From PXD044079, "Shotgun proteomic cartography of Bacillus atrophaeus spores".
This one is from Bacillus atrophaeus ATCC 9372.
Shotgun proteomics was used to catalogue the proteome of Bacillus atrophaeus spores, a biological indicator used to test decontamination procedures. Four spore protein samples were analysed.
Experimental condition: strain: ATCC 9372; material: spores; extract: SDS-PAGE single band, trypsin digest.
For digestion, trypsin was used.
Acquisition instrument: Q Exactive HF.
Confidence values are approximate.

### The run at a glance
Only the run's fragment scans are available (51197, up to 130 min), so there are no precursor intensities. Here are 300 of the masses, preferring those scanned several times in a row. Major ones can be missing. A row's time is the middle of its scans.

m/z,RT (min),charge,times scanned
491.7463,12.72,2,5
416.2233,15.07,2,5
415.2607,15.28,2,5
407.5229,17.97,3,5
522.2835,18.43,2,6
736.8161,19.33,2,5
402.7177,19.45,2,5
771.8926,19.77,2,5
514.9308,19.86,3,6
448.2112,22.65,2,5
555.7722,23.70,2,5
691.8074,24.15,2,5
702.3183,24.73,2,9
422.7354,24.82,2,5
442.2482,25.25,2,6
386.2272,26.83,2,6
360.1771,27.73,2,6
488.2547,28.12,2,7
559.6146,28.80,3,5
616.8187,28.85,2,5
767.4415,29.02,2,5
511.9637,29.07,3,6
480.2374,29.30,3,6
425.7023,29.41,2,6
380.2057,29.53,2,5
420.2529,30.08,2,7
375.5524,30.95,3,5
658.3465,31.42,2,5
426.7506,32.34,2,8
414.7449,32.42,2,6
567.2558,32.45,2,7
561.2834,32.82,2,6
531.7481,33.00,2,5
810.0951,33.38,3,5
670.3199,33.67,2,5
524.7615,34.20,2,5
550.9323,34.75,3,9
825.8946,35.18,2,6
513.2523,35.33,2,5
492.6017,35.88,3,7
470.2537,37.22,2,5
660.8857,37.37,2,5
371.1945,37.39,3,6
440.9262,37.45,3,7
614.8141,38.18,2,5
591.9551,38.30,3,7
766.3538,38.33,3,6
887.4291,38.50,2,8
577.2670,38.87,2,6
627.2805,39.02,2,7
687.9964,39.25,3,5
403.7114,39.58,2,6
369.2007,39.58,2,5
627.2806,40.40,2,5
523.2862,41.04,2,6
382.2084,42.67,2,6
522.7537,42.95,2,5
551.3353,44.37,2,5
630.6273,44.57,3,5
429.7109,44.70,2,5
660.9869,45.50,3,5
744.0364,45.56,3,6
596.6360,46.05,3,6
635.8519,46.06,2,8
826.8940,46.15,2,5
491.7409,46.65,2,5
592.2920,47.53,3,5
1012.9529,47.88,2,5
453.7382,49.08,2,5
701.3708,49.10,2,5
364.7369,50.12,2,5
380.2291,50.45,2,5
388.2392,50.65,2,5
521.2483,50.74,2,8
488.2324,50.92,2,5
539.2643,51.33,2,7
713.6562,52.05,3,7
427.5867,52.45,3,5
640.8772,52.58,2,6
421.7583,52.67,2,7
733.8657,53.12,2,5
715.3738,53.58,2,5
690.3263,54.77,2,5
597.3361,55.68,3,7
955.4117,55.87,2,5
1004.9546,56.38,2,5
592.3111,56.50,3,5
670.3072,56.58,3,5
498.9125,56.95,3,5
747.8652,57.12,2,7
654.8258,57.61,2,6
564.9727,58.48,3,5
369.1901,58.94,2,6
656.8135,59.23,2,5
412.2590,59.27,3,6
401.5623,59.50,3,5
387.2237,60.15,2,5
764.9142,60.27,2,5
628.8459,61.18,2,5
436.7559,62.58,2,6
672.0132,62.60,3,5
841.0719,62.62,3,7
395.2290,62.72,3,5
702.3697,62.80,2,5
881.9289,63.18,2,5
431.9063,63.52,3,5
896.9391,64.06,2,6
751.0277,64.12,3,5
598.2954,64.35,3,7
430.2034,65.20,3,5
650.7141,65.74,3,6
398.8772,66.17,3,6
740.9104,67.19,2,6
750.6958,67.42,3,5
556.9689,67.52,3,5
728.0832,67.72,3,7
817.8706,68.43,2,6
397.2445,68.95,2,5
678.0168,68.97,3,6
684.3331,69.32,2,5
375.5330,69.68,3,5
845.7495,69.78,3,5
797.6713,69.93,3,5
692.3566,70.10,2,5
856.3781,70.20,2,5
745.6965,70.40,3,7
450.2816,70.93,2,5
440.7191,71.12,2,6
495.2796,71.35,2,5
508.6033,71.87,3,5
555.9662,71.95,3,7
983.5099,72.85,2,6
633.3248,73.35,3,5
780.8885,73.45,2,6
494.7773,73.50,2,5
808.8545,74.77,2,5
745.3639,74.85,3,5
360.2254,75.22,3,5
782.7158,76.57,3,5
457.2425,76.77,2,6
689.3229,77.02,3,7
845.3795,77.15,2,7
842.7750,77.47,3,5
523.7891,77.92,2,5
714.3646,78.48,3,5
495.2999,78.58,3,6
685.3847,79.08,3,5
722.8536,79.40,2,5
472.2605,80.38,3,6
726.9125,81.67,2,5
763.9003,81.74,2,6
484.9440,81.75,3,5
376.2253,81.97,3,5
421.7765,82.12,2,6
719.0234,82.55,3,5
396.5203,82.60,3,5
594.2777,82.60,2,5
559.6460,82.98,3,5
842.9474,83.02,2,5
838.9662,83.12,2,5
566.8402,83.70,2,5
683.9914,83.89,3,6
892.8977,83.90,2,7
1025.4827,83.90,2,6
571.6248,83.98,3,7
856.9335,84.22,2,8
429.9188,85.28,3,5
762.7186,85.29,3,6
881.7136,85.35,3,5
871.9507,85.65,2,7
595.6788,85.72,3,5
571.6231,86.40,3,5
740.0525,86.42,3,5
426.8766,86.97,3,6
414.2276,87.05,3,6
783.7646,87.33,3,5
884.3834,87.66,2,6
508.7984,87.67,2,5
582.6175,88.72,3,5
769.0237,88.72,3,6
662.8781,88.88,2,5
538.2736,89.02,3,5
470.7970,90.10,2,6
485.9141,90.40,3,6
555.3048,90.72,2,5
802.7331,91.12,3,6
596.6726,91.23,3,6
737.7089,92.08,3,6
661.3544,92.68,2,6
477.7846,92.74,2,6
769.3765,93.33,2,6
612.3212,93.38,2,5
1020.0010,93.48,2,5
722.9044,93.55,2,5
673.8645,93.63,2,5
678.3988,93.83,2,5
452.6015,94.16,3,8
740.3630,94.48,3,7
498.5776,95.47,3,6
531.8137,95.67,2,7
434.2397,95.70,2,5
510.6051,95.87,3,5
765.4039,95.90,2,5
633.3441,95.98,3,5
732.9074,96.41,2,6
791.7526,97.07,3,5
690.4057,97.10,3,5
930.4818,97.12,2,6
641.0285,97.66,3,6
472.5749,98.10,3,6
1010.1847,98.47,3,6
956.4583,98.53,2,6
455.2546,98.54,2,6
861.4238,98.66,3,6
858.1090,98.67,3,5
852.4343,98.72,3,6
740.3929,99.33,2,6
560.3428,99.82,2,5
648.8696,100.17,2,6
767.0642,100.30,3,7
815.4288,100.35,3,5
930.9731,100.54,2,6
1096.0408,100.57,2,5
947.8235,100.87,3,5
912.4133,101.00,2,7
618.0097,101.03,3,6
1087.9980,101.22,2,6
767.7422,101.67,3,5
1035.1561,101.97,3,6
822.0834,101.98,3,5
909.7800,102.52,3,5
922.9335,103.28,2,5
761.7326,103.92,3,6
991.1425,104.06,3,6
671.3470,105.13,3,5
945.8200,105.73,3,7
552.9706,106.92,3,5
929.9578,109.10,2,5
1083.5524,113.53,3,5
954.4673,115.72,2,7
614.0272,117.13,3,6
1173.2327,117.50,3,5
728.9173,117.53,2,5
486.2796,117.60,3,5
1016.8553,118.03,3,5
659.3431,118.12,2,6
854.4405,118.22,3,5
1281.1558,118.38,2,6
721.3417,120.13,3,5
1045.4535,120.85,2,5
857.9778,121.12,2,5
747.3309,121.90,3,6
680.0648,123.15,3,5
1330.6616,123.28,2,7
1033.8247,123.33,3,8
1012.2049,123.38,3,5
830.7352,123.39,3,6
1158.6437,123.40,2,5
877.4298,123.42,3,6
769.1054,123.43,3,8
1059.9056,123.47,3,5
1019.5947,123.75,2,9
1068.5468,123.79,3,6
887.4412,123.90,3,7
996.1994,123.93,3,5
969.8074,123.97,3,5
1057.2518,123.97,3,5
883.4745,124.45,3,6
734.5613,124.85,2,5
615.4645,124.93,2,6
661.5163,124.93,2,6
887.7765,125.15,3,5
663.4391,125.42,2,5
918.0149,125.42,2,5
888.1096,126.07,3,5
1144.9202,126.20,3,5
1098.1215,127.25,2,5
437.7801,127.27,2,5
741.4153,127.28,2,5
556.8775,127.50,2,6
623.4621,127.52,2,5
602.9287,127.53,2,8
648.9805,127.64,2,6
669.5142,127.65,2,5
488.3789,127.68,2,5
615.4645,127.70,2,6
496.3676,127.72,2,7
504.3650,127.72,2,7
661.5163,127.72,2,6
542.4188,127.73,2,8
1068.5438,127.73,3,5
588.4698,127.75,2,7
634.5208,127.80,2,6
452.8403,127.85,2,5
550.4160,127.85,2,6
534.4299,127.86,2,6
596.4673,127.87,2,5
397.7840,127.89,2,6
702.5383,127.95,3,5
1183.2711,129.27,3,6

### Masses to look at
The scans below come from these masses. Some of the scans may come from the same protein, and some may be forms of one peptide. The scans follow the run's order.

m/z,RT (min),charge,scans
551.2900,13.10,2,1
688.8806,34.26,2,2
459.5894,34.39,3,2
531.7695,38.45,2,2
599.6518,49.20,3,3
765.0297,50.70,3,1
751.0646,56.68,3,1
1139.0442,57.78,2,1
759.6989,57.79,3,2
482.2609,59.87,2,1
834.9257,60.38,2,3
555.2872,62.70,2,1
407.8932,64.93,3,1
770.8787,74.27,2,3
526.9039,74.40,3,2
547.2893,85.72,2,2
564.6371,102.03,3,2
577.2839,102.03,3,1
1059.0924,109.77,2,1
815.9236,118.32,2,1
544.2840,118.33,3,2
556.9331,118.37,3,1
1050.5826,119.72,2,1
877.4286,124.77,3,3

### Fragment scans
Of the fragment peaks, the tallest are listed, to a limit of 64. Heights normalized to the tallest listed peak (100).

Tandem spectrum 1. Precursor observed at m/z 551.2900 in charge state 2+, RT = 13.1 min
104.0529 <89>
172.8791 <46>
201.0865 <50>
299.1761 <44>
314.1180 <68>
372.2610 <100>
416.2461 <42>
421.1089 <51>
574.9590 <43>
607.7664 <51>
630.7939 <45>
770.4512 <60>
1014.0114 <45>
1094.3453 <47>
Proposed peptides: {"EAMAGQAAPKK": "90%"}
Protein: Germination protease (gpr, A0ABM5LZ34)
Explained peaks:
m/z 372.2610: y3
m/z 770.4512: y8
m/z 201.0865: b2
m/z 314.1180: b3-H2O
m/z 104.0529: imm(M)

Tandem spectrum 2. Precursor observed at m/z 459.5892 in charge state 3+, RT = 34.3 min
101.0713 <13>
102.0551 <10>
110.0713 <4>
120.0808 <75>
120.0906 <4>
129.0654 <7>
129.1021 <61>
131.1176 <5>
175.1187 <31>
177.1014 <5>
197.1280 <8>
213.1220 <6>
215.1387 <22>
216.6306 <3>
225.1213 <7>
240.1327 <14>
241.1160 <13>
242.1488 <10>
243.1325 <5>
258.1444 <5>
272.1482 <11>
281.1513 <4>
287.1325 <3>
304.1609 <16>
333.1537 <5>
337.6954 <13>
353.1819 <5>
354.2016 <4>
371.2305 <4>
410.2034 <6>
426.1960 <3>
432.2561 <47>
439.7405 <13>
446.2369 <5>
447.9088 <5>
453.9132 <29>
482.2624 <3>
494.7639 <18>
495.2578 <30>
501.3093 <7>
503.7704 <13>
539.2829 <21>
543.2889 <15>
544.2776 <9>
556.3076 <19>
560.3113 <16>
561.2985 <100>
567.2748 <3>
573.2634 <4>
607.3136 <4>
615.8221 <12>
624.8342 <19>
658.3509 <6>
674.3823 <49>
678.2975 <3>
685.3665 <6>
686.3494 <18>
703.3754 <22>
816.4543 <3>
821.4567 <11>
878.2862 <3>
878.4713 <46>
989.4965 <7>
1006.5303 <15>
Proposed peptides: {"KEIQGFIEKER": "99%"}
Protein: Germination protease (gpr, A0ABM5LZ34)
Explained peaks:
m/z 175.1187: y1
m/z 304.1609: y2
m/z 432.2561: y3
m/z 216.6306: y3²⁺
m/z 561.2985: y4
m/z 281.1513: y4²⁺
m/z 674.3823: y5
m/z 337.6954: y5²⁺
m/z 821.4567: y6
m/z 878.4713: y7
m/z 439.7405: y7²⁺
m/z 1006.5303: y8
m/z 503.7704: y8²⁺
m/z 560.3113: y9²⁺
m/z 624.8342: y10²⁺
m/z 258.1444: b2
m/z 371.2305: b3
m/z 556.3076: b5
m/z 703.3754: b6
m/z 816.4543: b7
m/z 287.1325: y2-NH3
m/z 543.2889: y4-H2O
m/z 544.2776: y4-NH3
m/z 272.1482: y4-H2O²⁺
m/z 989.4965: y8-NH3
m/z 494.7639: y8-H2O²⁺
m/z 495.2578: y8-NH3²⁺
m/z 615.8221: y10-H2O²⁺
m/z 240.1327: b2-H2O
m/z 241.1160: b2-NH3
m/z 354.2016: b3-NH3
m/z 482.2624: b4-NH3
m/z 539.2829: b5-NH3
m/z 685.3665: b6-H2O
m/z 686.3494: b6-NH3
m/z 453.9132: precursor-NH3³⁺
m/z 215.1387: internal EI-CO
m/z 225.1213: internal EI-H2O
m/z 242.1488: internal IQ
m/z 243.1325: internal EI
m/z 333.1537: internal QGF
m/z 446.2369: internal IQGF
m/z 101.0713: imm(Q)
m/z 102.0551: imm(E)
m/z 120.0808: imm(F)

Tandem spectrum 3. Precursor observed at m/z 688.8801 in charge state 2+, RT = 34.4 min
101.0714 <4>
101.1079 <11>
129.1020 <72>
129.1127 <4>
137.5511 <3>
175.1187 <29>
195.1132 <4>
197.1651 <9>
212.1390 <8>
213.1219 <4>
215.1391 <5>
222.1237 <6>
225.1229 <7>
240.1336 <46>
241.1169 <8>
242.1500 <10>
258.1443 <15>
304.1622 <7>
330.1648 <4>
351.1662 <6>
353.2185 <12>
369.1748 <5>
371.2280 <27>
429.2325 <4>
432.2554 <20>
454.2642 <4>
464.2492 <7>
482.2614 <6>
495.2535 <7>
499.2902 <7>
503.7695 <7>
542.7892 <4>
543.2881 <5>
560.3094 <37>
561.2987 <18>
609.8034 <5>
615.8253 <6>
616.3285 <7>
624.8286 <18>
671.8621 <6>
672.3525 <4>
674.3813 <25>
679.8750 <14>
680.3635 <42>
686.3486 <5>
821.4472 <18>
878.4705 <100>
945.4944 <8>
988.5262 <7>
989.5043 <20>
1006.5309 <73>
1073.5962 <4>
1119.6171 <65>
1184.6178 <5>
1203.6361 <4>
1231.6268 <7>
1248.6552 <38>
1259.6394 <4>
Same neutral mass as scan 2, in a different charge state and at about the same time. Shared peaks include that scan's y4, y5, y6, y7, y8, y8²⁺, y9²⁺ and y10²⁺.
Proposed peptides: {"KEIQGFIEKER": "99%"}
Protein: Germination protease (gpr, A0ABM5LZ34)
Explained peaks:
m/z 175.1187: y1
m/z 304.1622: y2
m/z 432.2554: y3
m/z 561.2987: y4
m/z 674.3813: y5
m/z 821.4472: y6
m/z 878.4705: y7
m/z 1006.5309: y8
m/z 503.7695: y8²⁺
m/z 1119.6171: y9
m/z 560.3094: y9²⁺
m/z 1248.6552: y10
m/z 624.8286: y10²⁺
m/z 258.1443: b2
m/z 371.2280: b3
m/z 499.2902: b4
m/z 945.4944: b8
m/z 1073.5962: b9
m/z 543.2881: y4-H2O
m/z 988.5262: y8-H2O
m/z 989.5043: y8-NH3
m/z 495.2535: y8-NH3²⁺
m/z 1231.6268: y10-NH3
m/z 615.8253: y10-H2O²⁺
m/z 240.1336: b2-H2O
m/z 241.1169: b2-NH3
m/z 353.2185: b3-H2O
m/z 482.2614: b4-NH3
m/z 686.3486: b6-NH3
m/z 464.2492: b8-H2O²⁺
m/z 1184.6178: b10-H2O
m/z 101.1079: a1
m/z 679.8750: precursor-H2O²⁺
m/z 680.3635: precursor-NH3²⁺
m/z 242.1500: internal IQ
m/z 101.0714: imm(Q)
m/z 129.1127: imm(R)
m/z 616.3285: y10-H2O²⁺ M+1

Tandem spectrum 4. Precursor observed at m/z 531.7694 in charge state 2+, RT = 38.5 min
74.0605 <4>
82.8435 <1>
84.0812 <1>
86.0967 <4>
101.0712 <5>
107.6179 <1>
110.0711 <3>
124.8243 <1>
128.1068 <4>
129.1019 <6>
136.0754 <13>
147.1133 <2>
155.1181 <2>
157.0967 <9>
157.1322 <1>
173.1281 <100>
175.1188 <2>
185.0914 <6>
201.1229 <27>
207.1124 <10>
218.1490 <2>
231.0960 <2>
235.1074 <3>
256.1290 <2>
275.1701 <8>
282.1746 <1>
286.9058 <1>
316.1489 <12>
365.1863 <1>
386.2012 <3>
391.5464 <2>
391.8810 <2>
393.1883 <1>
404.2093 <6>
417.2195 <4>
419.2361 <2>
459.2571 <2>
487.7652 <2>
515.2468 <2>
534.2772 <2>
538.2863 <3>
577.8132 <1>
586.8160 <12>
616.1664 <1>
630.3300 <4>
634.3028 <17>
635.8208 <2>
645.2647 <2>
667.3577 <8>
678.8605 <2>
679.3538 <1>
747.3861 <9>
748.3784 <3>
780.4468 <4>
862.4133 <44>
Proposed peptides: {"TVDITEEGAK": "99%"}
Protein: Germination protease (gpr, A0ABM5LZ34)
Explained peaks:
m/z 147.1133: y1
m/z 218.1490: y2
m/z 275.1701: y3
m/z 404.2093: y4
m/z 634.3028: y6
m/z 747.3861: y7
m/z 862.4133: y8
m/z 201.1229: b2
m/z 316.1489: b3
m/z 129.1019: y1-H2O
m/z 386.2012: y4-H2O
m/z 515.2468: y5-H2O
m/z 74.0605: a1
m/z 173.1281: a2
m/z 231.0960: internal TE
m/z 84.0812: imm(K-NH3)
m/z 86.0967: imm(L/I)

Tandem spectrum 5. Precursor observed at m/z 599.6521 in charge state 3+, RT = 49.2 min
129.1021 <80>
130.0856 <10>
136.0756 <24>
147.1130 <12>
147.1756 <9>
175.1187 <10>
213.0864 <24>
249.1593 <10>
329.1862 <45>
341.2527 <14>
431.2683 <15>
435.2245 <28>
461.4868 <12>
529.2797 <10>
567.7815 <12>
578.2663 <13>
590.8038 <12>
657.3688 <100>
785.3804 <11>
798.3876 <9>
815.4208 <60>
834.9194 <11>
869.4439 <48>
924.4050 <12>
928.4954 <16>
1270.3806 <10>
Proposed peptides: {"KVLTEEDLPDPEQRK": "99%"}
Protein: Germination protease (gpr, A0ABM5LZ34)
Explained peaks:
m/z 147.1130: y1
m/z 431.2683: y3
m/z 657.3688: y5
m/z 329.1862: y5²⁺
m/z 869.4439: y7
m/z 435.2245: y7²⁺
m/z 785.3804: y13²⁺
m/z 834.9194: y14²⁺
m/z 341.2527: b3
m/z 815.4208: b7
m/z 928.4954: b8
m/z 129.1021: y1-H2O
m/z 130.0856: y1-NH3
m/z 798.3876: b7-NH3
m/z 213.0864: internal PD

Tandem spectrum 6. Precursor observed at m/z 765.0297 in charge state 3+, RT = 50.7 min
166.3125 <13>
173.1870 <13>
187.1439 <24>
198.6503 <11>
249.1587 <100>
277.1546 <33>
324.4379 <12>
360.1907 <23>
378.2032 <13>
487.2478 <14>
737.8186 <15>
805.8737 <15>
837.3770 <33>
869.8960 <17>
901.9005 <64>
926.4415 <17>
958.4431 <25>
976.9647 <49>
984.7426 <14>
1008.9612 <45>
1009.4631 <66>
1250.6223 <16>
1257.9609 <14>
Proposed peptides: {"YLTIEAQGIREHDSEM[Oxidation]QEK": "90%"}
Protein: Germination protease (gpr, A0ABM5LZ34)
Explained peaks:
m/z 737.8186: y12²⁺
m/z 837.3770: y14²⁺
m/z 901.9005: y15²⁺
m/z 958.4431: y16²⁺
m/z 1008.9612: y17²⁺
m/z 277.1546: b2
m/z 378.2032: b3
m/z 1009.4631: b17²⁺
m/z 487.2478: y4-CH4SO
m/z 869.8960: y15-CH4SO²⁺
m/z 926.4415: y16-CH4SO²⁺
m/z 976.9647: y17-CH4SO²⁺
m/z 360.1907: b3-H2O
m/z 249.1587: a2

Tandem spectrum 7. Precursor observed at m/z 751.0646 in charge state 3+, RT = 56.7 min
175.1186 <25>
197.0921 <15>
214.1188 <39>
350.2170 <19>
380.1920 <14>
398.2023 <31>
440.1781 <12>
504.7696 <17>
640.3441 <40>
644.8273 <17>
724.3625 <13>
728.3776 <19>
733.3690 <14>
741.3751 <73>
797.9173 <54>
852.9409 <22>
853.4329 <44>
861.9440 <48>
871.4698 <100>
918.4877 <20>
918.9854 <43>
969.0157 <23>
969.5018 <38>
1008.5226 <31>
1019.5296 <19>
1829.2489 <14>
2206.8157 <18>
Proposed peptides: {"VNTTIQISDTGIHPGSGVGNKR": "90%"}
Protein: Germination protease (gpr, A0ABM5LZ34)
Explained peaks:
m/z 175.1186: y1
m/z 871.4698: y9
m/z 1008.5226: y10
m/z 504.7696: y10²⁺
m/z 640.3441: y13²⁺
m/z 741.3751: y15²⁺
m/z 797.9173: y16²⁺
m/z 861.9440: y17²⁺
m/z 918.4877: y18²⁺
m/z 969.0157: y19²⁺
m/z 1019.5296: y20²⁺
m/z 214.1188: b2
m/z 852.9409: y17-H2O²⁺
m/z 853.4329: y17-NH3²⁺
m/z 197.0921: b2-NH3
m/z 398.2023: b4-H2O
m/z 918.9854: y18²⁺ M+1

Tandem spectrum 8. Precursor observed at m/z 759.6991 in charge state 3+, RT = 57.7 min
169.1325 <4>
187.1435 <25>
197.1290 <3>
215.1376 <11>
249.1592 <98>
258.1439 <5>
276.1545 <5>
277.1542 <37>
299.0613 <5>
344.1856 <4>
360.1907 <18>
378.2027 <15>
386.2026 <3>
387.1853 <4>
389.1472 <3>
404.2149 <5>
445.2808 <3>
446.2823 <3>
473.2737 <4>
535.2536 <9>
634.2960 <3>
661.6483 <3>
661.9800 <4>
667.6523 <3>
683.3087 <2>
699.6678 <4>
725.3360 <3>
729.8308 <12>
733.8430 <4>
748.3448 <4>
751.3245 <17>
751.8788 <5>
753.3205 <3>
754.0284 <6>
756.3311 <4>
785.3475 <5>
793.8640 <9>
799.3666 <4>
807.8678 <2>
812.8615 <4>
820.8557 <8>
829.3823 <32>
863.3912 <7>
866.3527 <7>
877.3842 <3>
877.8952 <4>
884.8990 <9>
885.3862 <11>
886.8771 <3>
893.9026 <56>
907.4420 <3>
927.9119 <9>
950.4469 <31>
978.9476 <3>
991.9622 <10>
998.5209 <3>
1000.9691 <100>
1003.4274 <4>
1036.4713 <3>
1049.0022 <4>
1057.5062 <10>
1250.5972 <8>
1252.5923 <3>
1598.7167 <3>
Compared with scan 6, the neutral mass is about 15.99 Da lighter. The peaks in common include that scan's b2 and b3. Shifted by that mass, divided by the ion's charge: scan 6's y12²⁺ to 729.8308, y14²⁺ to 829.3823, y15²⁺ to 893.9026, y16²⁺ to 950.4469, y17²⁺ to 1000.9691.
Proposed peptides: {"YLTIEAQGIREHDSEMQEK": "99%"}
Protein: Germination protease (gpr, A0ABM5LZ34)
Explained peaks:
m/z 276.1545: y2
m/z 404.2149: y3
m/z 535.2536: y4
m/z 751.3245: y6
m/z 866.3527: y7
m/z 729.8308: y12²⁺
m/z 793.8640: y13²⁺
m/z 829.3823: y14²⁺
m/z 893.9026: y15²⁺
m/z 950.4469: y16²⁺
m/z 1000.9691: y17²⁺
m/z 667.6523: y17³⁺
m/z 1057.5062: y18²⁺
m/z 277.1542: b2
m/z 378.2027: b3
m/z 258.1439: y2-H2O
m/z 386.2026: y3-H2O
m/z 387.1853: y3-NH3
m/z 785.3475: y13-NH3²⁺
m/z 884.8990: y15-H2O²⁺
m/z 885.3862: y15-NH3²⁺
m/z 991.9622: y17-H2O²⁺
m/z 1049.0022: y18-NH3²⁺
m/z 360.1907: b3-H2O
m/z 473.2737: b4-H2O
m/z 249.1592: a2
m/z 754.0284: precursor-NH3³⁺
m/z 187.1435: internal LT-CO
m/z 197.1290: internal LT-H2O
m/z 215.1376: internal LT
m/z 389.1472: internal EMQ

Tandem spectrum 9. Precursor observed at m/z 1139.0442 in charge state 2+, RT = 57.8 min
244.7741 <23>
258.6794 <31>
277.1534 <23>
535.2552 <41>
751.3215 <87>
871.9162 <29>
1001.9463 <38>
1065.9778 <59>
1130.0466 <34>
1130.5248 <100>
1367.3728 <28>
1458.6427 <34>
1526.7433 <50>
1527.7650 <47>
The same neutral mass as scan 8, at another charge and at about the same time. Shared peaks include scan 8's b2, y4 and y6.
Proposed peptides: {"YLTIEAQGIREHDSEMQEK": "90%"}
Protein: Germination protease (gpr, A0ABM5LZ34)
Explained peaks:
m/z 535.2552: y4
m/z 751.3215: y6
m/z 1458.6427: y12
m/z 277.1534: b2
m/z 1526.7433: b13
m/z 871.9162: b15²⁺
m/z 1065.9778: b18²⁺
m/z 1130.0466: precursor-H2O²⁺
m/z 1130.5248: precursor-NH3²⁺

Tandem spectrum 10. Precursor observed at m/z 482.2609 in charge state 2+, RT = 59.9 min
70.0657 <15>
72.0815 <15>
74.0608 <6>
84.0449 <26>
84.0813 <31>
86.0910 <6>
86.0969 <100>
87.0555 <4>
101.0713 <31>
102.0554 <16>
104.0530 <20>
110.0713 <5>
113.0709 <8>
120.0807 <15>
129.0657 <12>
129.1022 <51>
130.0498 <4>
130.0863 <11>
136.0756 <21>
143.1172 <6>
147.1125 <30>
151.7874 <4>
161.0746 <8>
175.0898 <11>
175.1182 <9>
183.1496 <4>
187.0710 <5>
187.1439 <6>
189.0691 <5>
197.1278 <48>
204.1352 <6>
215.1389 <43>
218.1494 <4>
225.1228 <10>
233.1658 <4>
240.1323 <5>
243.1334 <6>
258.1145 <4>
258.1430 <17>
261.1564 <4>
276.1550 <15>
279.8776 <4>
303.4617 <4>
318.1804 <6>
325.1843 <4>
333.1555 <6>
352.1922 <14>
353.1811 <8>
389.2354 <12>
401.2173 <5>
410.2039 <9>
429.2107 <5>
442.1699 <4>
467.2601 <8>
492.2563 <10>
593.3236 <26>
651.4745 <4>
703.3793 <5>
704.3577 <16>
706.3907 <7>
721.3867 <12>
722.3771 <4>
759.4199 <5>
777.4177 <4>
Proposed peptides: {"EIQGFIEK": "99%"}
Protein: Germination protease (gpr, A0ABM5LZ34)
Explained peaks:
m/z 147.1125: y1
m/z 276.1550: y2
m/z 389.2354: y3
m/z 593.3236: y5
m/z 721.3867: y6
m/z 243.1334: b2
m/z 129.1022: y1-H2O
m/z 130.0863: y1-NH3
m/z 258.1430: y2-H2O
m/z 703.3793: y6-H2O
m/z 704.3577: y6-NH3
m/z 352.1922: y6-H2O²⁺
m/z 225.1228: b2-H2O
m/z 353.1811: b3-H2O
m/z 410.2039: b4-H2O
m/z 102.0554: a1
m/z 215.1389: a2
m/z 318.1804: internal GFI
m/z 333.1555: internal QGF
m/z 84.0449: imm(E-H2O)
m/z 84.0813: imm(K-NH3)
m/z 86.0969: imm(L/I)
m/z 101.0713: imm(Q)
m/z 120.0807: imm(F)

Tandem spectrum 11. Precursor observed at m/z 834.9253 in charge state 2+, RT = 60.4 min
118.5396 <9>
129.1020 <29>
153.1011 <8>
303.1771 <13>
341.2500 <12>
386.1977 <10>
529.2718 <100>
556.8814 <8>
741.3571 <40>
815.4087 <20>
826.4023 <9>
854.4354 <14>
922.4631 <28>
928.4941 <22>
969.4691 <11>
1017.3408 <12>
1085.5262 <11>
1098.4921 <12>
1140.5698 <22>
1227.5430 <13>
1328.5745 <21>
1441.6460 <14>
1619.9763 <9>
Relative to scan 5, the neutral mass is about 128.10 Da lighter. Shared peaks include scan 5's b3, b7 and b8. Moved by the same mass: scan 5's y3 to 303.1771 (y2 here), y5 to 529.2718 (y4 here), y7 to 741.3571 (y6 here).
Proposed peptides: {"KVLTEEDLPDPEQR": "99%"}
Protein: Germination protease (gpr, A0ABM5LZ34)
Explained peaks:
m/z 303.1771: y2
m/z 529.2718: y4
m/z 741.3571: y6
m/z 854.4354: y7
m/z 969.4691: y8
m/z 1098.4921: y9
m/z 1227.5430: y10
m/z 1328.5745: y11
m/z 341.2500: b3
m/z 815.4087: b7
m/z 928.4941: b8
m/z 1140.5698: b10
m/z 826.4023: precursor-NH3²⁺

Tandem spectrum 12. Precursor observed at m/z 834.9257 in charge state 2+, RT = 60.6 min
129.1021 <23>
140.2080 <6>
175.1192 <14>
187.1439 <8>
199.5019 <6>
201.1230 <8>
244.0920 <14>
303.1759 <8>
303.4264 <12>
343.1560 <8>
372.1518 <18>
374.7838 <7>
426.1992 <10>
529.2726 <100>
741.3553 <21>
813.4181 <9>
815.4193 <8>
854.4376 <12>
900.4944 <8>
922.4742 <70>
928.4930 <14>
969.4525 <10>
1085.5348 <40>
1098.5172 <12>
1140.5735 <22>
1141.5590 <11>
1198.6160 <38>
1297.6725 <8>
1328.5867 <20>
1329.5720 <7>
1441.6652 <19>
Same precursor as scan 11 and at about the same time. Recurring here: scan 11's b8, b10, y2, y4, y6, y7, y8 and y11.
Proposed peptides: {"KVLTEEDLPDPEQR": "99%"}
Protein: Germination protease (gpr, A0ABM5LZ34)
Explained peaks:
m/z 175.1192: y1
m/z 303.1759: y2
m/z 529.2726: y4
m/z 741.3553: y6
m/z 854.4376: y7
m/z 969.4525: y8
m/z 1098.5172: y9
m/z 1328.5867: y11
m/z 1441.6652: y12
m/z 815.4193: b7
m/z 928.4930: b8
m/z 1140.5735: b10

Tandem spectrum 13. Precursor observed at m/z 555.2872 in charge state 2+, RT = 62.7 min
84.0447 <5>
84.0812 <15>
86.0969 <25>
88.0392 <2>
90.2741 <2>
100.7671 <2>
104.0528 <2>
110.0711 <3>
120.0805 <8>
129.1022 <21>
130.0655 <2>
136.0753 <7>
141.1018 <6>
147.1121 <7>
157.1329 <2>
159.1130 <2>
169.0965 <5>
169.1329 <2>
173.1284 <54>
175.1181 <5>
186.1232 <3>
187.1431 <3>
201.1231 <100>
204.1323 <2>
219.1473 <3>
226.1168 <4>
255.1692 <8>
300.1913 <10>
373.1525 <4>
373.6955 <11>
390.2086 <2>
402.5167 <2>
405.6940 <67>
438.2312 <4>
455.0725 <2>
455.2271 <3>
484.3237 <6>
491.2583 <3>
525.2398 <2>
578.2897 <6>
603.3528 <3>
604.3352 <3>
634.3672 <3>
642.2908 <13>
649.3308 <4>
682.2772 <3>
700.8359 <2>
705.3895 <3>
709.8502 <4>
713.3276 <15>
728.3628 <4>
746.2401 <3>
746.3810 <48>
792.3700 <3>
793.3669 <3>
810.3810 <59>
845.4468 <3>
Proposed peptides: {"SLVPAGM[Oxidation]SFGK": "99%"}
Protein: Germination protease (gpr, A0ABM5LZ34)
Explained peaks:
m/z 147.1121: y1
m/z 204.1323: y2
m/z 438.2312: y4
m/z 642.2908: y6
m/z 713.3276: y7
m/z 810.3810: y8
m/z 405.6940: y8²⁺
m/z 455.2271: y9²⁺
m/z 201.1231: b2
m/z 300.1913: b3
m/z 129.1022: y1-H2O
m/z 186.1232: y2-H2O
m/z 578.2897: y6-CH4SO
m/z 649.3308: y7-CH4SO
m/z 746.3810: y8-CH4SO
m/z 792.3700: y8-H2O
m/z 373.6955: y8-CH4SO²⁺
m/z 845.4468: y9-CH4SO
m/z 173.1284: a2
m/z 141.1018: internal PA-CO
m/z 169.0965: internal PA
m/z 226.1168: internal PAG
m/z 373.1525: internal PAGM[Oxidation]
m/z 84.0812: imm(K-NH3)
m/z 86.0969: imm(L/I)
m/z 104.0528: imm(M)
m/z 120.0805: imm(F)

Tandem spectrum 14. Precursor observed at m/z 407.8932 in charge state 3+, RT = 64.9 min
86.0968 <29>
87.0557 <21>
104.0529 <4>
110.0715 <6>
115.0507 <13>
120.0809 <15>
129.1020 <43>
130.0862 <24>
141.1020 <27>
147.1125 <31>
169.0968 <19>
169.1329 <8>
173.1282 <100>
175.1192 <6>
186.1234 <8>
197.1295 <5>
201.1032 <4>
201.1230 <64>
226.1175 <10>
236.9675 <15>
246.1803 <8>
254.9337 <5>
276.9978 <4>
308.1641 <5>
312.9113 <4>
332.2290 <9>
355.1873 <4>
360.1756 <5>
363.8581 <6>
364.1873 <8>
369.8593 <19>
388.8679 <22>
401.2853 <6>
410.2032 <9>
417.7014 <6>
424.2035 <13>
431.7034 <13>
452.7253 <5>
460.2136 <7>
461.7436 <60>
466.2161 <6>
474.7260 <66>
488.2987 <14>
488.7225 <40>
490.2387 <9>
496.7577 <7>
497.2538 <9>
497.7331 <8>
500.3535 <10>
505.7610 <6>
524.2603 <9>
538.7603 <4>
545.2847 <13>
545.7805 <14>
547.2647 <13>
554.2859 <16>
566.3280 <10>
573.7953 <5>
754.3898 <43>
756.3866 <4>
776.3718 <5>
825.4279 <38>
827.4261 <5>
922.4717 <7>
Compared with scan 13, this peptide measures about 112.10 Da heavier. The peaks in common include scan 13's b2 and y1. Moved by the same mass, divided by the ion's charge: that scan's y6 to 754.3898 (y7 here), y7 to 825.4279 (y8 here), y8 to 922.4717 (y9 here), y8²⁺ to 461.7436 (y9²⁺ here).
Proposed peptides: {"SLVPAGMSFGKK": "99%"}
Protein: Germination protease (gpr, A0ABM5LZ34)
Explained peaks:
m/z 147.1125: y1
m/z 332.2290: y3
m/z 566.3280: y5
m/z 754.3898: y7
m/z 825.4279: y8
m/z 922.4717: y9
m/z 461.7436: y9²⁺
m/z 308.1641: y9³⁺
m/z 201.1230: b2
m/z 129.1020: y1-H2O
m/z 130.0862: y1-NH3
m/z 173.1282: a2
m/z 141.1020: internal PA-CO
m/z 169.0968: internal PA
m/z 169.1329: internal VP-CO
m/z 186.1234: internal GK
m/z 197.1295: internal VP
m/z 226.1175: internal PAG
m/z 86.0968: imm(L/I)
m/z 104.0529: imm(M)
m/z 120.0809: imm(F)

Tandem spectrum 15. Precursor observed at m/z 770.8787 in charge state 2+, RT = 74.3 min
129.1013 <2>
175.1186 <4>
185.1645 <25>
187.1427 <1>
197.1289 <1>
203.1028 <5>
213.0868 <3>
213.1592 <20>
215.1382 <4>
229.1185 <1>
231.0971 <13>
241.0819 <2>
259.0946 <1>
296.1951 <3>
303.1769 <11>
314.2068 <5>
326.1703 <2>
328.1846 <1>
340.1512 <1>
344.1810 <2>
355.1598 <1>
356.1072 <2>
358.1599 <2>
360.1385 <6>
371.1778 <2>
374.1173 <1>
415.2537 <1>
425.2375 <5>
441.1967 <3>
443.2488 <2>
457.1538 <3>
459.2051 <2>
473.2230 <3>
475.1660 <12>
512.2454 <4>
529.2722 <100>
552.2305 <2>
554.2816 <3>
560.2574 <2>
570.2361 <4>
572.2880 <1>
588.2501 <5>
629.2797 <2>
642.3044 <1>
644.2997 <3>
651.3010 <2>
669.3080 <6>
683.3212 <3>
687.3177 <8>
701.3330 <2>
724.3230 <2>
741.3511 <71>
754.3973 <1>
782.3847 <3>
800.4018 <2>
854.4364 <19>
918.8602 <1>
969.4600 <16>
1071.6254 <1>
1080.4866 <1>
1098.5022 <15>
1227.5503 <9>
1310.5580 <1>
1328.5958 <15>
Compared with scan 11, the neutral mass is about 128.09 Da lighter. Shared peaks include scan 11's y2, y4, y6, y7, y8, y9, y10 and y11. Shifted by that mass: that scan's b3 to 213.1592 (b2 here), b7 to 687.3177 (b6 here), b8 to 800.4018 (b7 here).
Proposed peptides: {"VLTEEDLPDPEQR": "99%"}
Protein: Germination protease (gpr, A0ABM5LZ34)
Explained peaks:
m/z 175.1186: y1
m/z 303.1769: y2
m/z 529.2722: y4
m/z 644.2997: y5
m/z 741.3511: y6
m/z 371.1778: y6²⁺
m/z 854.4364: y7
m/z 969.4600: y8
m/z 1098.5022: y9
m/z 1227.5503: y10
m/z 1328.5958: y11
m/z 213.1592: b2
m/z 314.2068: b3
m/z 443.2488: b4
m/z 572.2880: b5
m/z 687.3177: b6
m/z 800.4018: b7
m/z 512.2454: y4-NH3
m/z 724.3230: y6-NH3
m/z 1080.4866: y9-H2O
m/z 296.1951: b3-H2O
m/z 425.2375: b4-H2O
m/z 554.2816: b5-H2O
m/z 669.3080: b6-H2O
m/z 782.3847: b7-H2O
m/z 185.1645: a2
m/z 415.2537: a4
m/z 187.1427: internal LT-CO
m/z 197.1289: internal LT-H2O
m/z 203.1028: internal TE-CO
m/z 213.0868: internal PD
m/z 215.1382: internal LT
m/z 229.1185: internal DL
m/z 231.0971: internal TE
m/z 326.1703: internal DLP
m/z 340.1512: internal EDL-H2O
m/z 344.1810: internal LTE
m/z 355.1598: internal PEQ
m/z 356.1072: internal EED-H2O
m/z 358.1599: internal EDL
m/z 360.1385: internal TEE
m/z 374.1173: internal EED
m/z 441.1967: internal DLPD
m/z 473.2230: internal LTEE
m/z 475.1660: internal TEED

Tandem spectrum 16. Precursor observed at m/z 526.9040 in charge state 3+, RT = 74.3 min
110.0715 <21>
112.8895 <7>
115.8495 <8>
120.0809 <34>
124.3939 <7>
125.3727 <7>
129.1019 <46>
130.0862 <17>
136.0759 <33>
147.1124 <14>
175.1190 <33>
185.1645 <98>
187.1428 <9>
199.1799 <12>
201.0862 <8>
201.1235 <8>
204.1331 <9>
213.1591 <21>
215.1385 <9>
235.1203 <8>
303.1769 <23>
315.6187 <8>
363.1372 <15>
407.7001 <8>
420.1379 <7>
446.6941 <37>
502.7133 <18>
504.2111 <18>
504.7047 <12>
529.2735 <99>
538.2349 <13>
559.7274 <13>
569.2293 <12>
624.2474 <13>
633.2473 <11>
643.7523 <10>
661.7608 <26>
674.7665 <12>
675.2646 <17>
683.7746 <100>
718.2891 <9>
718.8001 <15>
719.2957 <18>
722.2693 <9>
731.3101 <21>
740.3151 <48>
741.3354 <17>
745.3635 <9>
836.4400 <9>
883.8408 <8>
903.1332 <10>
Compared with scan 15, this peptide measures about 37.95 Da heavier. Recurring here: scan 15's b2, y1, y2 and y4.
Proposed peptides: {"VLTEEDLPDPEQR with a calcium ion in place of two protons (+37.947 Da); the site is not settled": "90%"}
Protein: Germination protease (gpr, A0ABM5LZ34)
Explained peaks:
m/z 175.1190: y1
m/z 303.1769: y2
m/z 529.2735: y4
m/z 446.6941: y7²⁺
m/z 504.2111: y8²⁺
m/z 633.2473: y10²⁺
m/z 683.7746: y11²⁺
m/z 740.3151: y12²⁺
m/z 213.1591: b2
m/z 559.7274: y9-H2O²⁺
m/z 624.2474: y10-H2O²⁺
m/z 674.7665: y11-H2O²⁺
m/z 675.2646: y11-NH3²⁺
m/z 731.3101: y12-H2O²⁺
m/z 185.1645: a2
m/z 187.1428: internal LT-CO
m/z 215.1385: internal LT

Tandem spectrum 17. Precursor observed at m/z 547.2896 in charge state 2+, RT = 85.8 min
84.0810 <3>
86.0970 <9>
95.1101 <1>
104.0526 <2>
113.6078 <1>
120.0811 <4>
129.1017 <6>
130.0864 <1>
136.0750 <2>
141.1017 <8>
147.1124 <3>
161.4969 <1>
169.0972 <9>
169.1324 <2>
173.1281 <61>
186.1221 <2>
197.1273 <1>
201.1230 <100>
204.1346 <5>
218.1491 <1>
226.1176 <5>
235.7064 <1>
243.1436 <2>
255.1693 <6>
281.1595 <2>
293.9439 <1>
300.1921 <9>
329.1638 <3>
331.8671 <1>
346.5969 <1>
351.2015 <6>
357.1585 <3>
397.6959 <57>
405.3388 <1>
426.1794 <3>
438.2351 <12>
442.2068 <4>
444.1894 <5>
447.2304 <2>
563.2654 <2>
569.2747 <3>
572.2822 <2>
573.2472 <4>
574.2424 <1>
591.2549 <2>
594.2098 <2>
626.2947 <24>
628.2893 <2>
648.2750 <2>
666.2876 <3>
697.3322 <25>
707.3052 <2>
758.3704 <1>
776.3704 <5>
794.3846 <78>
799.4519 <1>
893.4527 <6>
Against scan 13, the neutral mass is about 16.00 Da lighter. The peaks in common include scan 13's b2, b3, y1, y2 and y4. Shifted by that mass, divided by the ion's charge: that scan's y6 to 626.2947, y7 to 697.3322, y8 to 794.3846, y8²⁺ to 397.6959, y9²⁺ to 447.2304.
Proposed peptides: {"SLVPAGMSFGK": "99%"}
Protein: Germination protease (gpr, A0ABM5LZ34)
Explained peaks:
m/z 147.1124: y1
m/z 204.1346: y2
m/z 351.2015: y3
m/z 438.2351: y4
m/z 569.2747: y5
m/z 626.2947: y6
m/z 697.3322: y7
m/z 794.3846: y8
m/z 397.6959: y8²⁺
m/z 893.4527: y9
m/z 447.2304: y9²⁺
m/z 201.1230: b2
m/z 300.1921: b3
m/z 129.1017: y1-H2O
m/z 130.0864: y1-NH3
m/z 186.1221: y2-H2O
m/z 776.3704: y8-H2O
m/z 173.1281: a2
m/z 141.1017: internal PA-CO
m/z 169.0972: internal PA
m/z 169.1324: internal VP-CO
m/z 197.1273: internal VP
m/z 226.1176: internal PAG
m/z 357.1585: internal PAGM
m/z 444.1894: internal PAGMS
m/z 591.2549: internal PAGMSF
m/z 84.0810: imm(K-NH3)
m/z 86.0970: imm(L/I)
m/z 104.0526: imm(M)
m/z 120.0811: imm(F)

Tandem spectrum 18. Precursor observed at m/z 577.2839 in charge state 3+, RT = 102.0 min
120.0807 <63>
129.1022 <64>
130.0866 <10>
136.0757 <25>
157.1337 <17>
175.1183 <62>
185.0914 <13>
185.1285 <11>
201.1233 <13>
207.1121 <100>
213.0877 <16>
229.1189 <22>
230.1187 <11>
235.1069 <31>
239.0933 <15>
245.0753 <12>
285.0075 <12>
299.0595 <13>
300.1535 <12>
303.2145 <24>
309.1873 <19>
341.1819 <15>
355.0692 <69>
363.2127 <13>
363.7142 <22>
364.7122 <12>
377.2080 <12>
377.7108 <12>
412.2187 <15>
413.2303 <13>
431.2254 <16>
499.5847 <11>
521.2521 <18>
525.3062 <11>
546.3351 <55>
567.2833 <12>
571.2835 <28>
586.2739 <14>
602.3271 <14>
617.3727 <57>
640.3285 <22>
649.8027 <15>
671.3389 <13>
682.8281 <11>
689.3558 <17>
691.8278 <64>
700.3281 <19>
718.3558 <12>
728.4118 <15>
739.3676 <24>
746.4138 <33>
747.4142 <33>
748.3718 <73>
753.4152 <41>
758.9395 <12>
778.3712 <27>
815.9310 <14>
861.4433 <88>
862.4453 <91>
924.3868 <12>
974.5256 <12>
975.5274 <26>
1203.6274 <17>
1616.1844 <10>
Proposed peptides: {"SFLGIVGSLEEQEKR, carrying a calcium ion in place of two protons (+37.947 Da) at an undetermined site": "40%"}
Protein: Germination protease (gpr, A0ABM5LZ34), if the peptide is right
Explained peaks:
m/z 175.1183: y1
m/z 303.2145: y2
m/z 689.3558: y5
m/z 691.8278: y12²⁺
m/z 748.3718: y13²⁺
m/z 235.1069: b2
m/z 617.3727: b6
m/z 778.3712: b14²⁺
m/z 671.3389: y5-H2O
m/z 682.8281: y12-H2O²⁺
m/z 739.3676: y13-H2O²⁺
m/z 207.1121: a2
m/z 571.2835: precursor-H2O³⁺
m/z 120.0807: imm(F)

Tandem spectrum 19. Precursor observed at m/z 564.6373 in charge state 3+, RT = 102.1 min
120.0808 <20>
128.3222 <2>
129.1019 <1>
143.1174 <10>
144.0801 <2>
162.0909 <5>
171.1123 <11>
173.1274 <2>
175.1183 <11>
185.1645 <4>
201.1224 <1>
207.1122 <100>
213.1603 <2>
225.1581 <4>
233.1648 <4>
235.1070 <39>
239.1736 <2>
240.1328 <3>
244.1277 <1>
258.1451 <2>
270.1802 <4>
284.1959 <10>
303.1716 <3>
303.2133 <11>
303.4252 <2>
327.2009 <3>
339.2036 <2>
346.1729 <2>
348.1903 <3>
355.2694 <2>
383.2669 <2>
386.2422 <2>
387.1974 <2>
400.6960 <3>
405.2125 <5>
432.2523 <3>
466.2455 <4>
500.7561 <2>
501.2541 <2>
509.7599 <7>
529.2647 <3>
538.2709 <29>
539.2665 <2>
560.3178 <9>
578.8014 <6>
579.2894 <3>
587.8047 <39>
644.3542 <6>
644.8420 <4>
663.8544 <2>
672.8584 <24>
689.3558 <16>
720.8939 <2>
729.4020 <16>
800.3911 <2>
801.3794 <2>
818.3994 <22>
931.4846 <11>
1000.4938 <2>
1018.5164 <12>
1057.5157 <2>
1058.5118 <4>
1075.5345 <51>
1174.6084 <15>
Proposed peptides: {"SFLGIVGSLEEQEKR": "99%"}
Protein: Germination protease (gpr, A0ABM5LZ34)
Explained peaks:
m/z 175.1183: y1
m/z 303.2133: y2
m/z 432.2523: y3
m/z 560.3178: y4
m/z 689.3558: y5
m/z 818.3994: y6
m/z 931.4846: y7
m/z 466.2455: y7²⁺
m/z 1018.5164: y8
m/z 509.7599: y8²⁺
m/z 1075.5345: y9
m/z 538.2709: y9²⁺
m/z 1174.6084: y10
m/z 587.8047: y10²⁺
m/z 644.3542: y11²⁺
m/z 672.8584: y12²⁺
m/z 729.4020: y13²⁺
m/z 235.1070: b2
m/z 348.1903: b3
m/z 405.2125: b4
m/z 800.3911: y6-H2O
m/z 801.3794: y6-NH3
m/z 400.6960: y6-H2O²⁺
m/z 1000.4938: y8-H2O
m/z 500.7561: y8-H2O²⁺
m/z 1057.5157: y9-H2O
m/z 1058.5118: y9-NH3
m/z 529.2647: y9-H2O²⁺
m/z 578.8014: y10-H2O²⁺
m/z 579.2894: y10-NH3²⁺
m/z 663.8544: y12-H2O²⁺
m/z 720.8939: y13-NH3²⁺
m/z 387.1974: b4-H2O
m/z 207.1122: a2
m/z 143.1174: internal LG-CO
m/z 171.1123: internal LG
m/z 173.1274: internal SL-CO
m/z 185.1645: internal IV-CO
m/z 201.1224: internal SL
m/z 213.1603: internal IV
m/z 240.1328: internal EK-H2O
m/z 244.1277: internal VGS
m/z 258.1451: internal EK
m/z 270.1802: internal GIV
m/z 284.1959: internal LGI
m/z 327.2009: internal GIVG
m/z 383.2669: internal LGIV
m/z 120.0808: imm(F)
m/z 501.2541: y8-H2O²⁺ M+1

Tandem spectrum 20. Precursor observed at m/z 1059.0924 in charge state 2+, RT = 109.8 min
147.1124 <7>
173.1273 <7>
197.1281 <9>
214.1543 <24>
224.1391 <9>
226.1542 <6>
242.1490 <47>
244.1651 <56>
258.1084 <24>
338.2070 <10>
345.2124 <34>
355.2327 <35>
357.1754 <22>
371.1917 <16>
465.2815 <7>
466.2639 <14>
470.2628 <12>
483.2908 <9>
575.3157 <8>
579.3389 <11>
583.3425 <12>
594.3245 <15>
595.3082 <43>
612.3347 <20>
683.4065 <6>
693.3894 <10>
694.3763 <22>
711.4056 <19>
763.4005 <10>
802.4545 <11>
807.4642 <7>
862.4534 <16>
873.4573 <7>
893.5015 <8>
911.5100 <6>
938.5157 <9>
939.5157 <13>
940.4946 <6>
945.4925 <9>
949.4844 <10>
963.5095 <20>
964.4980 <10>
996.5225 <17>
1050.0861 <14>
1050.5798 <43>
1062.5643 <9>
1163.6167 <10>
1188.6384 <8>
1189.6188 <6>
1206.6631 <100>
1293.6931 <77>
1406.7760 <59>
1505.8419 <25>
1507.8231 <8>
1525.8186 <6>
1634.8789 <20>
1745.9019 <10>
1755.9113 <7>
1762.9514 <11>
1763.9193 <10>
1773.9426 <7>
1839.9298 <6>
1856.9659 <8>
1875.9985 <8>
Proposed peptides: {"QLIQEVLSPLGHNLMVTPK": "99%"}
Protein: Germination protease (gpr, A0ABM5LZ34)
Explained peaks:
m/z 147.1124: y1
m/z 244.1651: y2
m/z 345.2124: y3
m/z 575.3157: y5
m/z 802.4545: y7
m/z 939.5157: y8
m/z 996.5225: y9
m/z 1206.6631: y11
m/z 1293.6931: y12
m/z 1406.7760: y13
m/z 1505.8419: y14
m/z 1634.8789: y15
m/z 1762.9514: y16
m/z 938.5157: y17²⁺
m/z 242.1490: b2
m/z 355.2327: b3
m/z 483.2908: b4
m/z 612.3347: b5
m/z 711.4056: b6
m/z 911.5100: b8
m/z 226.1542: y2-H2O
m/z 1188.6384: y11-H2O
m/z 1189.6188: y11-NH3
m/z 1745.9019: y16-NH3
m/z 873.4573: y16-NH3²⁺
m/z 224.1391: b2-H2O
m/z 338.2070: b3-NH3
m/z 465.2815: b4-H2O
m/z 466.2639: b4-NH3
m/z 594.3245: b5-H2O
m/z 595.3082: b5-NH3
m/z 693.3894: b6-H2O
m/z 694.3763: b6-NH3
m/z 807.4642: b7-NH3
m/z 893.5015: b8-H2O
m/z 1525.8186: b14-NH3
m/z 1856.9659: b17-NH3
m/z 214.1543: a2
m/z 683.4065: a6
m/z 1050.0861: precursor-H2O²⁺
m/z 1050.5798: precursor-NH3²⁺
m/z 258.1084: internal QE
m/z 357.1754: internal QEV
m/z 371.1917: internal IQE
m/z 470.2628: internal IQEV

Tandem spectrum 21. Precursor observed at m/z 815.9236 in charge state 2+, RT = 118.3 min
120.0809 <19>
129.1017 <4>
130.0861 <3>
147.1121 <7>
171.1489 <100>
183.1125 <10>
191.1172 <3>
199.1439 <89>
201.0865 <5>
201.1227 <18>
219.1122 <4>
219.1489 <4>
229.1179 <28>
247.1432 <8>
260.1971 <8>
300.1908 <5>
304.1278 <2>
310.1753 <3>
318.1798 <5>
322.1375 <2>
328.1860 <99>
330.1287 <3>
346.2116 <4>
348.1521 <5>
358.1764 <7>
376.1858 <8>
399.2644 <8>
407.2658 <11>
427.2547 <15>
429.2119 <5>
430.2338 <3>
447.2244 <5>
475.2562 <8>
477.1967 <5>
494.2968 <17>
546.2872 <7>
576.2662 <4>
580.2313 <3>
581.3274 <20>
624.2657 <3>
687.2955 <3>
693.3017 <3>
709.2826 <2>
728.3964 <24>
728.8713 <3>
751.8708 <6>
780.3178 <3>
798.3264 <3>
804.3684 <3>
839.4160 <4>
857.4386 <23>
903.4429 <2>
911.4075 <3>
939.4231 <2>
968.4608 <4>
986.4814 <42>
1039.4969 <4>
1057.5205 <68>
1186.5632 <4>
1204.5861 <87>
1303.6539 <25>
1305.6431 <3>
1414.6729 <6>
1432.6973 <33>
Proposed peptides: {"VVEVFAEEFSSFLK": "99%"}
Protein: Germination protease (gpr, A0ABM5LZ34)
Explained peaks:
m/z 147.1121: y1
m/z 260.1971: y2
m/z 407.2658: y3
m/z 494.2968: y4
m/z 581.3274: y5
m/z 728.3964: y6
m/z 857.4386: y7
m/z 986.4814: y8
m/z 1057.5205: y9
m/z 1204.5861: y10
m/z 1303.6539: y11
m/z 1432.6973: y12
m/z 199.1439: b2
m/z 328.1860: b3
m/z 427.2547: b4
m/z 903.4429: b8
m/z 129.1017: y1-H2O
m/z 130.0861: y1-NH3
m/z 310.1753: b3-H2O
m/z 171.1489: a2
m/z 300.1908: a3
m/z 191.1172: internal FA-CO
m/z 201.0865: internal AE
m/z 201.1227: internal VE-CO
m/z 219.1122: internal FA
m/z 219.1489: internal VF-CO
m/z 229.1179: internal VE
m/z 247.1432: internal VF
m/z 304.1278: internal FSS-H2O
m/z 318.1798: internal VFA
m/z 322.1375: internal FSS
m/z 330.1287: internal AEE
m/z 348.1521: internal FAE
m/z 358.1764: internal EVF-H2O
m/z 376.1858: internal EVF
m/z 447.2244: internal EVFA
m/z 475.2562: internal VEVF
m/z 477.1967: internal FAEE
m/z 120.0809: imm(F)

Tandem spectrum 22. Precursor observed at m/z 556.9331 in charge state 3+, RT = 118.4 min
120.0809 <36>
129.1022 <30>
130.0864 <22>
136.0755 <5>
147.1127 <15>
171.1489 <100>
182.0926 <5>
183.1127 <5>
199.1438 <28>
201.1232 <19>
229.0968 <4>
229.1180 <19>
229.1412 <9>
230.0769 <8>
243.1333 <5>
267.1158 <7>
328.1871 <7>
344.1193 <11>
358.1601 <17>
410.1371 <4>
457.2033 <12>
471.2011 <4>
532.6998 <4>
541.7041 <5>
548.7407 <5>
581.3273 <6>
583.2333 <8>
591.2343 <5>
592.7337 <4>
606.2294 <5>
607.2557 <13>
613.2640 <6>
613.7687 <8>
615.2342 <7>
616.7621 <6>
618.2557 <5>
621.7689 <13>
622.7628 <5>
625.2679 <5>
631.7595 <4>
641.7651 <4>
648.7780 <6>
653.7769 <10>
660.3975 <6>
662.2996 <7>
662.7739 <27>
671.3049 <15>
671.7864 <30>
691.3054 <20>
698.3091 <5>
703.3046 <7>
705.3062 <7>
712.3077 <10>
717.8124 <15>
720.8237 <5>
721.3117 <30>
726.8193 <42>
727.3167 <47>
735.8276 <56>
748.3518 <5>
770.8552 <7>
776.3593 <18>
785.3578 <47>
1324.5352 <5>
Proposed peptides: {"VVEVFAEEFSSFLK plus a calcium ion in place of two protons (+37.947 Da), site not determined": "40%"}
Protein: Germination protease (gpr, A0ABM5LZ34), if the peptide is right
Explained peaks:
m/z 147.1127: y1
m/z 581.3273: y5
m/z 621.7689: y10²⁺
m/z 671.3049: y11²⁺
m/z 735.8276: y12²⁺
m/z 785.3578: y13²⁺
m/z 199.1438: b2
m/z 328.1871: b3
m/z 129.1022: y1-H2O
m/z 130.0864: y1-NH3
m/z 613.2640: y10-NH3²⁺
m/z 662.2996: y11-H2O²⁺
m/z 726.8193: y12-H2O²⁺
m/z 727.3167: y12-NH3²⁺
m/z 776.3593: y13-H2O²⁺
m/z 171.1489: a2
m/z 201.1232: internal VE-CO
m/z 229.1180: internal VE
m/z 120.0809: imm(F)
m/z 613.7687: y10-NH3²⁺ M+1

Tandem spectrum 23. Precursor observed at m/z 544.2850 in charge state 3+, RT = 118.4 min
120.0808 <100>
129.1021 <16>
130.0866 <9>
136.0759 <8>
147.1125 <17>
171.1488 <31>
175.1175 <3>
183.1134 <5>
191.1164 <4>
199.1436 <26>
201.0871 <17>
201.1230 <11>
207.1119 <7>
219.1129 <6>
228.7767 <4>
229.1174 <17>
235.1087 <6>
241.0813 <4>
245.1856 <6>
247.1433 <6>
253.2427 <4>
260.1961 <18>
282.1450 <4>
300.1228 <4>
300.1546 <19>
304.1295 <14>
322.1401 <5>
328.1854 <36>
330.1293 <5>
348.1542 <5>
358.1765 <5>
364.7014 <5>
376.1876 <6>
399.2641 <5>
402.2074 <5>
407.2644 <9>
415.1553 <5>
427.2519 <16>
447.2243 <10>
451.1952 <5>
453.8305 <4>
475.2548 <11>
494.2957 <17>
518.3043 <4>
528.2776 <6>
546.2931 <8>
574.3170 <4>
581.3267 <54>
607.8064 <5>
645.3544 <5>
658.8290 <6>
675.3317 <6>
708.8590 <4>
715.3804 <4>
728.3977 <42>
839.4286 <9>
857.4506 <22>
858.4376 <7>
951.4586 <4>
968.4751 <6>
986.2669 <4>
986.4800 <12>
The same neutral mass as scan 21, in a different charge state and at about the same time. The peaks in common include scan 21's b4, y1, y2, y3, y4, y5, y6 and y8.
Proposed peptides: {"VVEVFAEEFSSFLK": "99%"}
Protein: Germination protease (gpr, A0ABM5LZ34)
Explained peaks:
m/z 147.1125: y1
m/z 260.1961: y2
m/z 407.2644: y3
m/z 494.2957: y4
m/z 581.3267: y5
m/z 728.3977: y6
m/z 364.7014: y6²⁺
m/z 986.4800: y8
m/z 199.1436: b2
m/z 328.1854: b3
m/z 427.2519: b4
m/z 574.3170: b5
m/z 645.3544: b6
m/z 129.1021: y1-H2O
m/z 130.0866: y1-NH3
m/z 839.4286: y7-H2O
m/z 968.4751: y8-H2O
m/z 171.1488: a2
m/z 191.1164: internal FA-CO
m/z 201.0871: internal AE
m/z 201.1230: internal VE-CO
m/z 207.1119: internal FS-CO
m/z 219.1129: internal FA
m/z 229.1174: internal VE
m/z 235.1087: internal FS
m/z 247.1433: internal VF
m/z 304.1295: internal FSS-H2O
m/z 322.1401: internal FSS
m/z 330.1293: internal AEE
m/z 348.1542: internal FAE
m/z 358.1765: internal EVF-H2O
m/z 376.1876: internal EVF
m/z 447.2243: internal EVFA
m/z 475.2548: internal VEVF
m/z 120.0808: imm(F)

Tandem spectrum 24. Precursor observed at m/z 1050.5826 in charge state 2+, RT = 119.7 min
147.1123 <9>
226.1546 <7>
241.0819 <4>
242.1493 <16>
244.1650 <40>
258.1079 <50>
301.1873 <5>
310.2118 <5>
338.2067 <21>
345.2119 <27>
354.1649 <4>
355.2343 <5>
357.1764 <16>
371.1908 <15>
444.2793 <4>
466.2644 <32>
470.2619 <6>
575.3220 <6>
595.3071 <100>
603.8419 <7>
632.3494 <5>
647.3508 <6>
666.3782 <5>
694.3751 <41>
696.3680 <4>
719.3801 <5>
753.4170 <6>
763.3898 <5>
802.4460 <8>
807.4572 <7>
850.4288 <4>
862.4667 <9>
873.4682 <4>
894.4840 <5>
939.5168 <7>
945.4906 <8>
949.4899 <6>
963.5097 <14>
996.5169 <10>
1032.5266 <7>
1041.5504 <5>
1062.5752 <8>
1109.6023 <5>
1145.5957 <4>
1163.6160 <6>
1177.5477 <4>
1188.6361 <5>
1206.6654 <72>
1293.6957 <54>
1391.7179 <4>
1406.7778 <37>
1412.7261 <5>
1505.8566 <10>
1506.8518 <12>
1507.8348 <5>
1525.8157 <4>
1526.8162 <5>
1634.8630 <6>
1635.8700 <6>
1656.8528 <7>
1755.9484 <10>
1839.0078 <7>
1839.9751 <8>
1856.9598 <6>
Compared with scan 20, this peptide measures about 17.02 Da lighter. Shared peaks include scan 20's y7, y8, y9, y11, y12, y13, y14 and y15. Moved by the same mass: scan 20's b3 to 338.2067, b4 to 466.2644, b5 to 595.3071, b6 to 694.3751, b8 to 894.4840.
Proposed peptides: {"[Gln->pyro-Glu]-QLIQEVLSPLGHNLMVTPK": "99%"}
Protein: Germination protease (gpr, A0ABM5LZ34)
Explained peaks:
m/z 147.1123: y1
m/z 244.1650: y2
m/z 345.2119: y3
m/z 444.2793: y4
m/z 575.3220: y5
m/z 802.4460: y7
m/z 939.5168: y8
m/z 996.5169: y9
m/z 1109.6023: y10
m/z 1206.6654: y11
m/z 603.8419: y11²⁺
m/z 1293.6957: y12
m/z 647.3508: y12²⁺
m/z 1406.7778: y13
m/z 1505.8566: y14
m/z 753.4170: y14²⁺
m/z 1634.8630: y15
m/z 338.2067: b3
m/z 466.2644: b4
m/z 595.3071: b5
m/z 694.3751: b6
m/z 807.4572: b7
m/z 894.4840: b8
m/z 1412.7261: b13
m/z 1525.8157: b14
m/z 1656.8528: b15
m/z 1755.9484: b16
m/z 1856.9598: b17
m/z 226.1546: y2-H2O
m/z 1188.6361: y11-H2O
m/z 873.4682: y16-NH3²⁺
m/z 1507.8348: b14-H2O
m/z 1839.0078: b17-H2O
m/z 1839.9751: b17-NH3
m/z 310.2118: a3
m/z 666.3782: a6
m/z 242.1493: internal IQ
m/z 258.1079: internal QE
m/z 355.2343: internal LIQ
m/z 357.1764: internal QEV
m/z 371.1908: internal IQE
m/z 470.2619: internal IQEV
m/z 632.3494: internal PLGHNL
m/z 1506.8518: y14 M+1
m/z 1526.8162: b14 M+1
m/z 1635.8700: y15 M+1

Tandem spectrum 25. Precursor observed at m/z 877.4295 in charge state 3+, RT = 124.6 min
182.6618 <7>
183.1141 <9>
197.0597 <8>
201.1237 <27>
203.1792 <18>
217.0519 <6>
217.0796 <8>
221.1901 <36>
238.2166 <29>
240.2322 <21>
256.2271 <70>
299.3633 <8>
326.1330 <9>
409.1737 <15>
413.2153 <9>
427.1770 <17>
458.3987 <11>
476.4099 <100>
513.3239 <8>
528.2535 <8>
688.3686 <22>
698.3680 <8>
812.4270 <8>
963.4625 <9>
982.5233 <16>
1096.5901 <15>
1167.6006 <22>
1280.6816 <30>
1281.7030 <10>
Proposed peptides: {"EVDTFIDDMANVLANGLNTALHEK": "90%"}
Protein: Germination protease (gpr, A0ABM5LZ34)
Explained peaks:
m/z 413.2153: y3
m/z 698.3680: y6
m/z 812.4270: y7
m/z 982.5233: y9
m/z 1167.6006: y11
m/z 1280.6816: y12
m/z 963.4625: y18²⁺
m/z 326.1330: b3-H2O
m/z 427.1770: b4-H2O
m/z 201.1237: a2

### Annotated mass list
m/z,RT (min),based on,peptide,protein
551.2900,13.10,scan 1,EAMAGQAAPKK,gpr
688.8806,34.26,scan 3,KEIQGFIEKER,gpr
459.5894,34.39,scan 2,KEIQGFIEKER,gpr
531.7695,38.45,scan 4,TVDITEEGAK,gpr
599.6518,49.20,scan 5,KVLTEEDLPDPEQRK,gpr
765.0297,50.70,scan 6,YLTIEAQGIREHDSEM[Oxidation]QEK,gpr
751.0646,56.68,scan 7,VNTTIQISDTGIHPGSGVGNKR,gpr
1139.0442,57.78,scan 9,YLTIEAQGIREHDSEMQEK,gpr
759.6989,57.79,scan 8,YLTIEAQGIREHDSEMQEK,gpr
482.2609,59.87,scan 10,EIQGFIEK,gpr
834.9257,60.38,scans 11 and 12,KVLTEEDLPDPEQR,gpr
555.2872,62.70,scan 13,SLVPAGM[Oxidation]SFGK,gpr
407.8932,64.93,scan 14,SLVPAGMSFGKK,gpr
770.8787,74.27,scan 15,VLTEEDLPDPEQR,gpr
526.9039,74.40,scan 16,VLTEEDLPDPEQR + a calcium ion in place of two protons (+37.947 Da) (site open),gpr
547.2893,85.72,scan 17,SLVPAGMSFGK,gpr
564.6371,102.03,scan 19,SFLGIVGSLEEQEKR,gpr
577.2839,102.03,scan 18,SFLGIVGSLEEQEKR with a calcium ion in place of two protons (+37.947 Da); the site is not settled (only a guess),"gpr, if the peptide is right"
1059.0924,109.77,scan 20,QLIQEVLSPLGHNLMVTPK,gpr
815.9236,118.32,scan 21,VVEVFAEEFSSFLK,gpr
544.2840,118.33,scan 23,VVEVFAEEFSSFLK,gpr
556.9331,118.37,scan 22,"VVEVFAEEFSSFLK, carrying a calcium ion in place of two protons (+37.947 Da) at an undetermined site (only a guess)","gpr, if the peptide is right"
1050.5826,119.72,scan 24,[Gln->pyro-Glu]-QLIQEVLSPLGHNLMVTPK,gpr
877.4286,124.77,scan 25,EVDTFIDDMANVLANGLNTALHEK,gpr

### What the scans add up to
- Scans 1, 2, 3, 4, 5, 6, 7, 8, 9, 10, 11, 12, 13, 14, 15, 16, 17, 19, 20, 21, 23, 24 and 25: 15 peptides of Germination protease (gpr, A0ABM5LZ34). These scans cover residues 23-43, 52-61, 70-102, 201-222 and 272-356 of its 367 residues. Scans 18 and 22 may belong here too.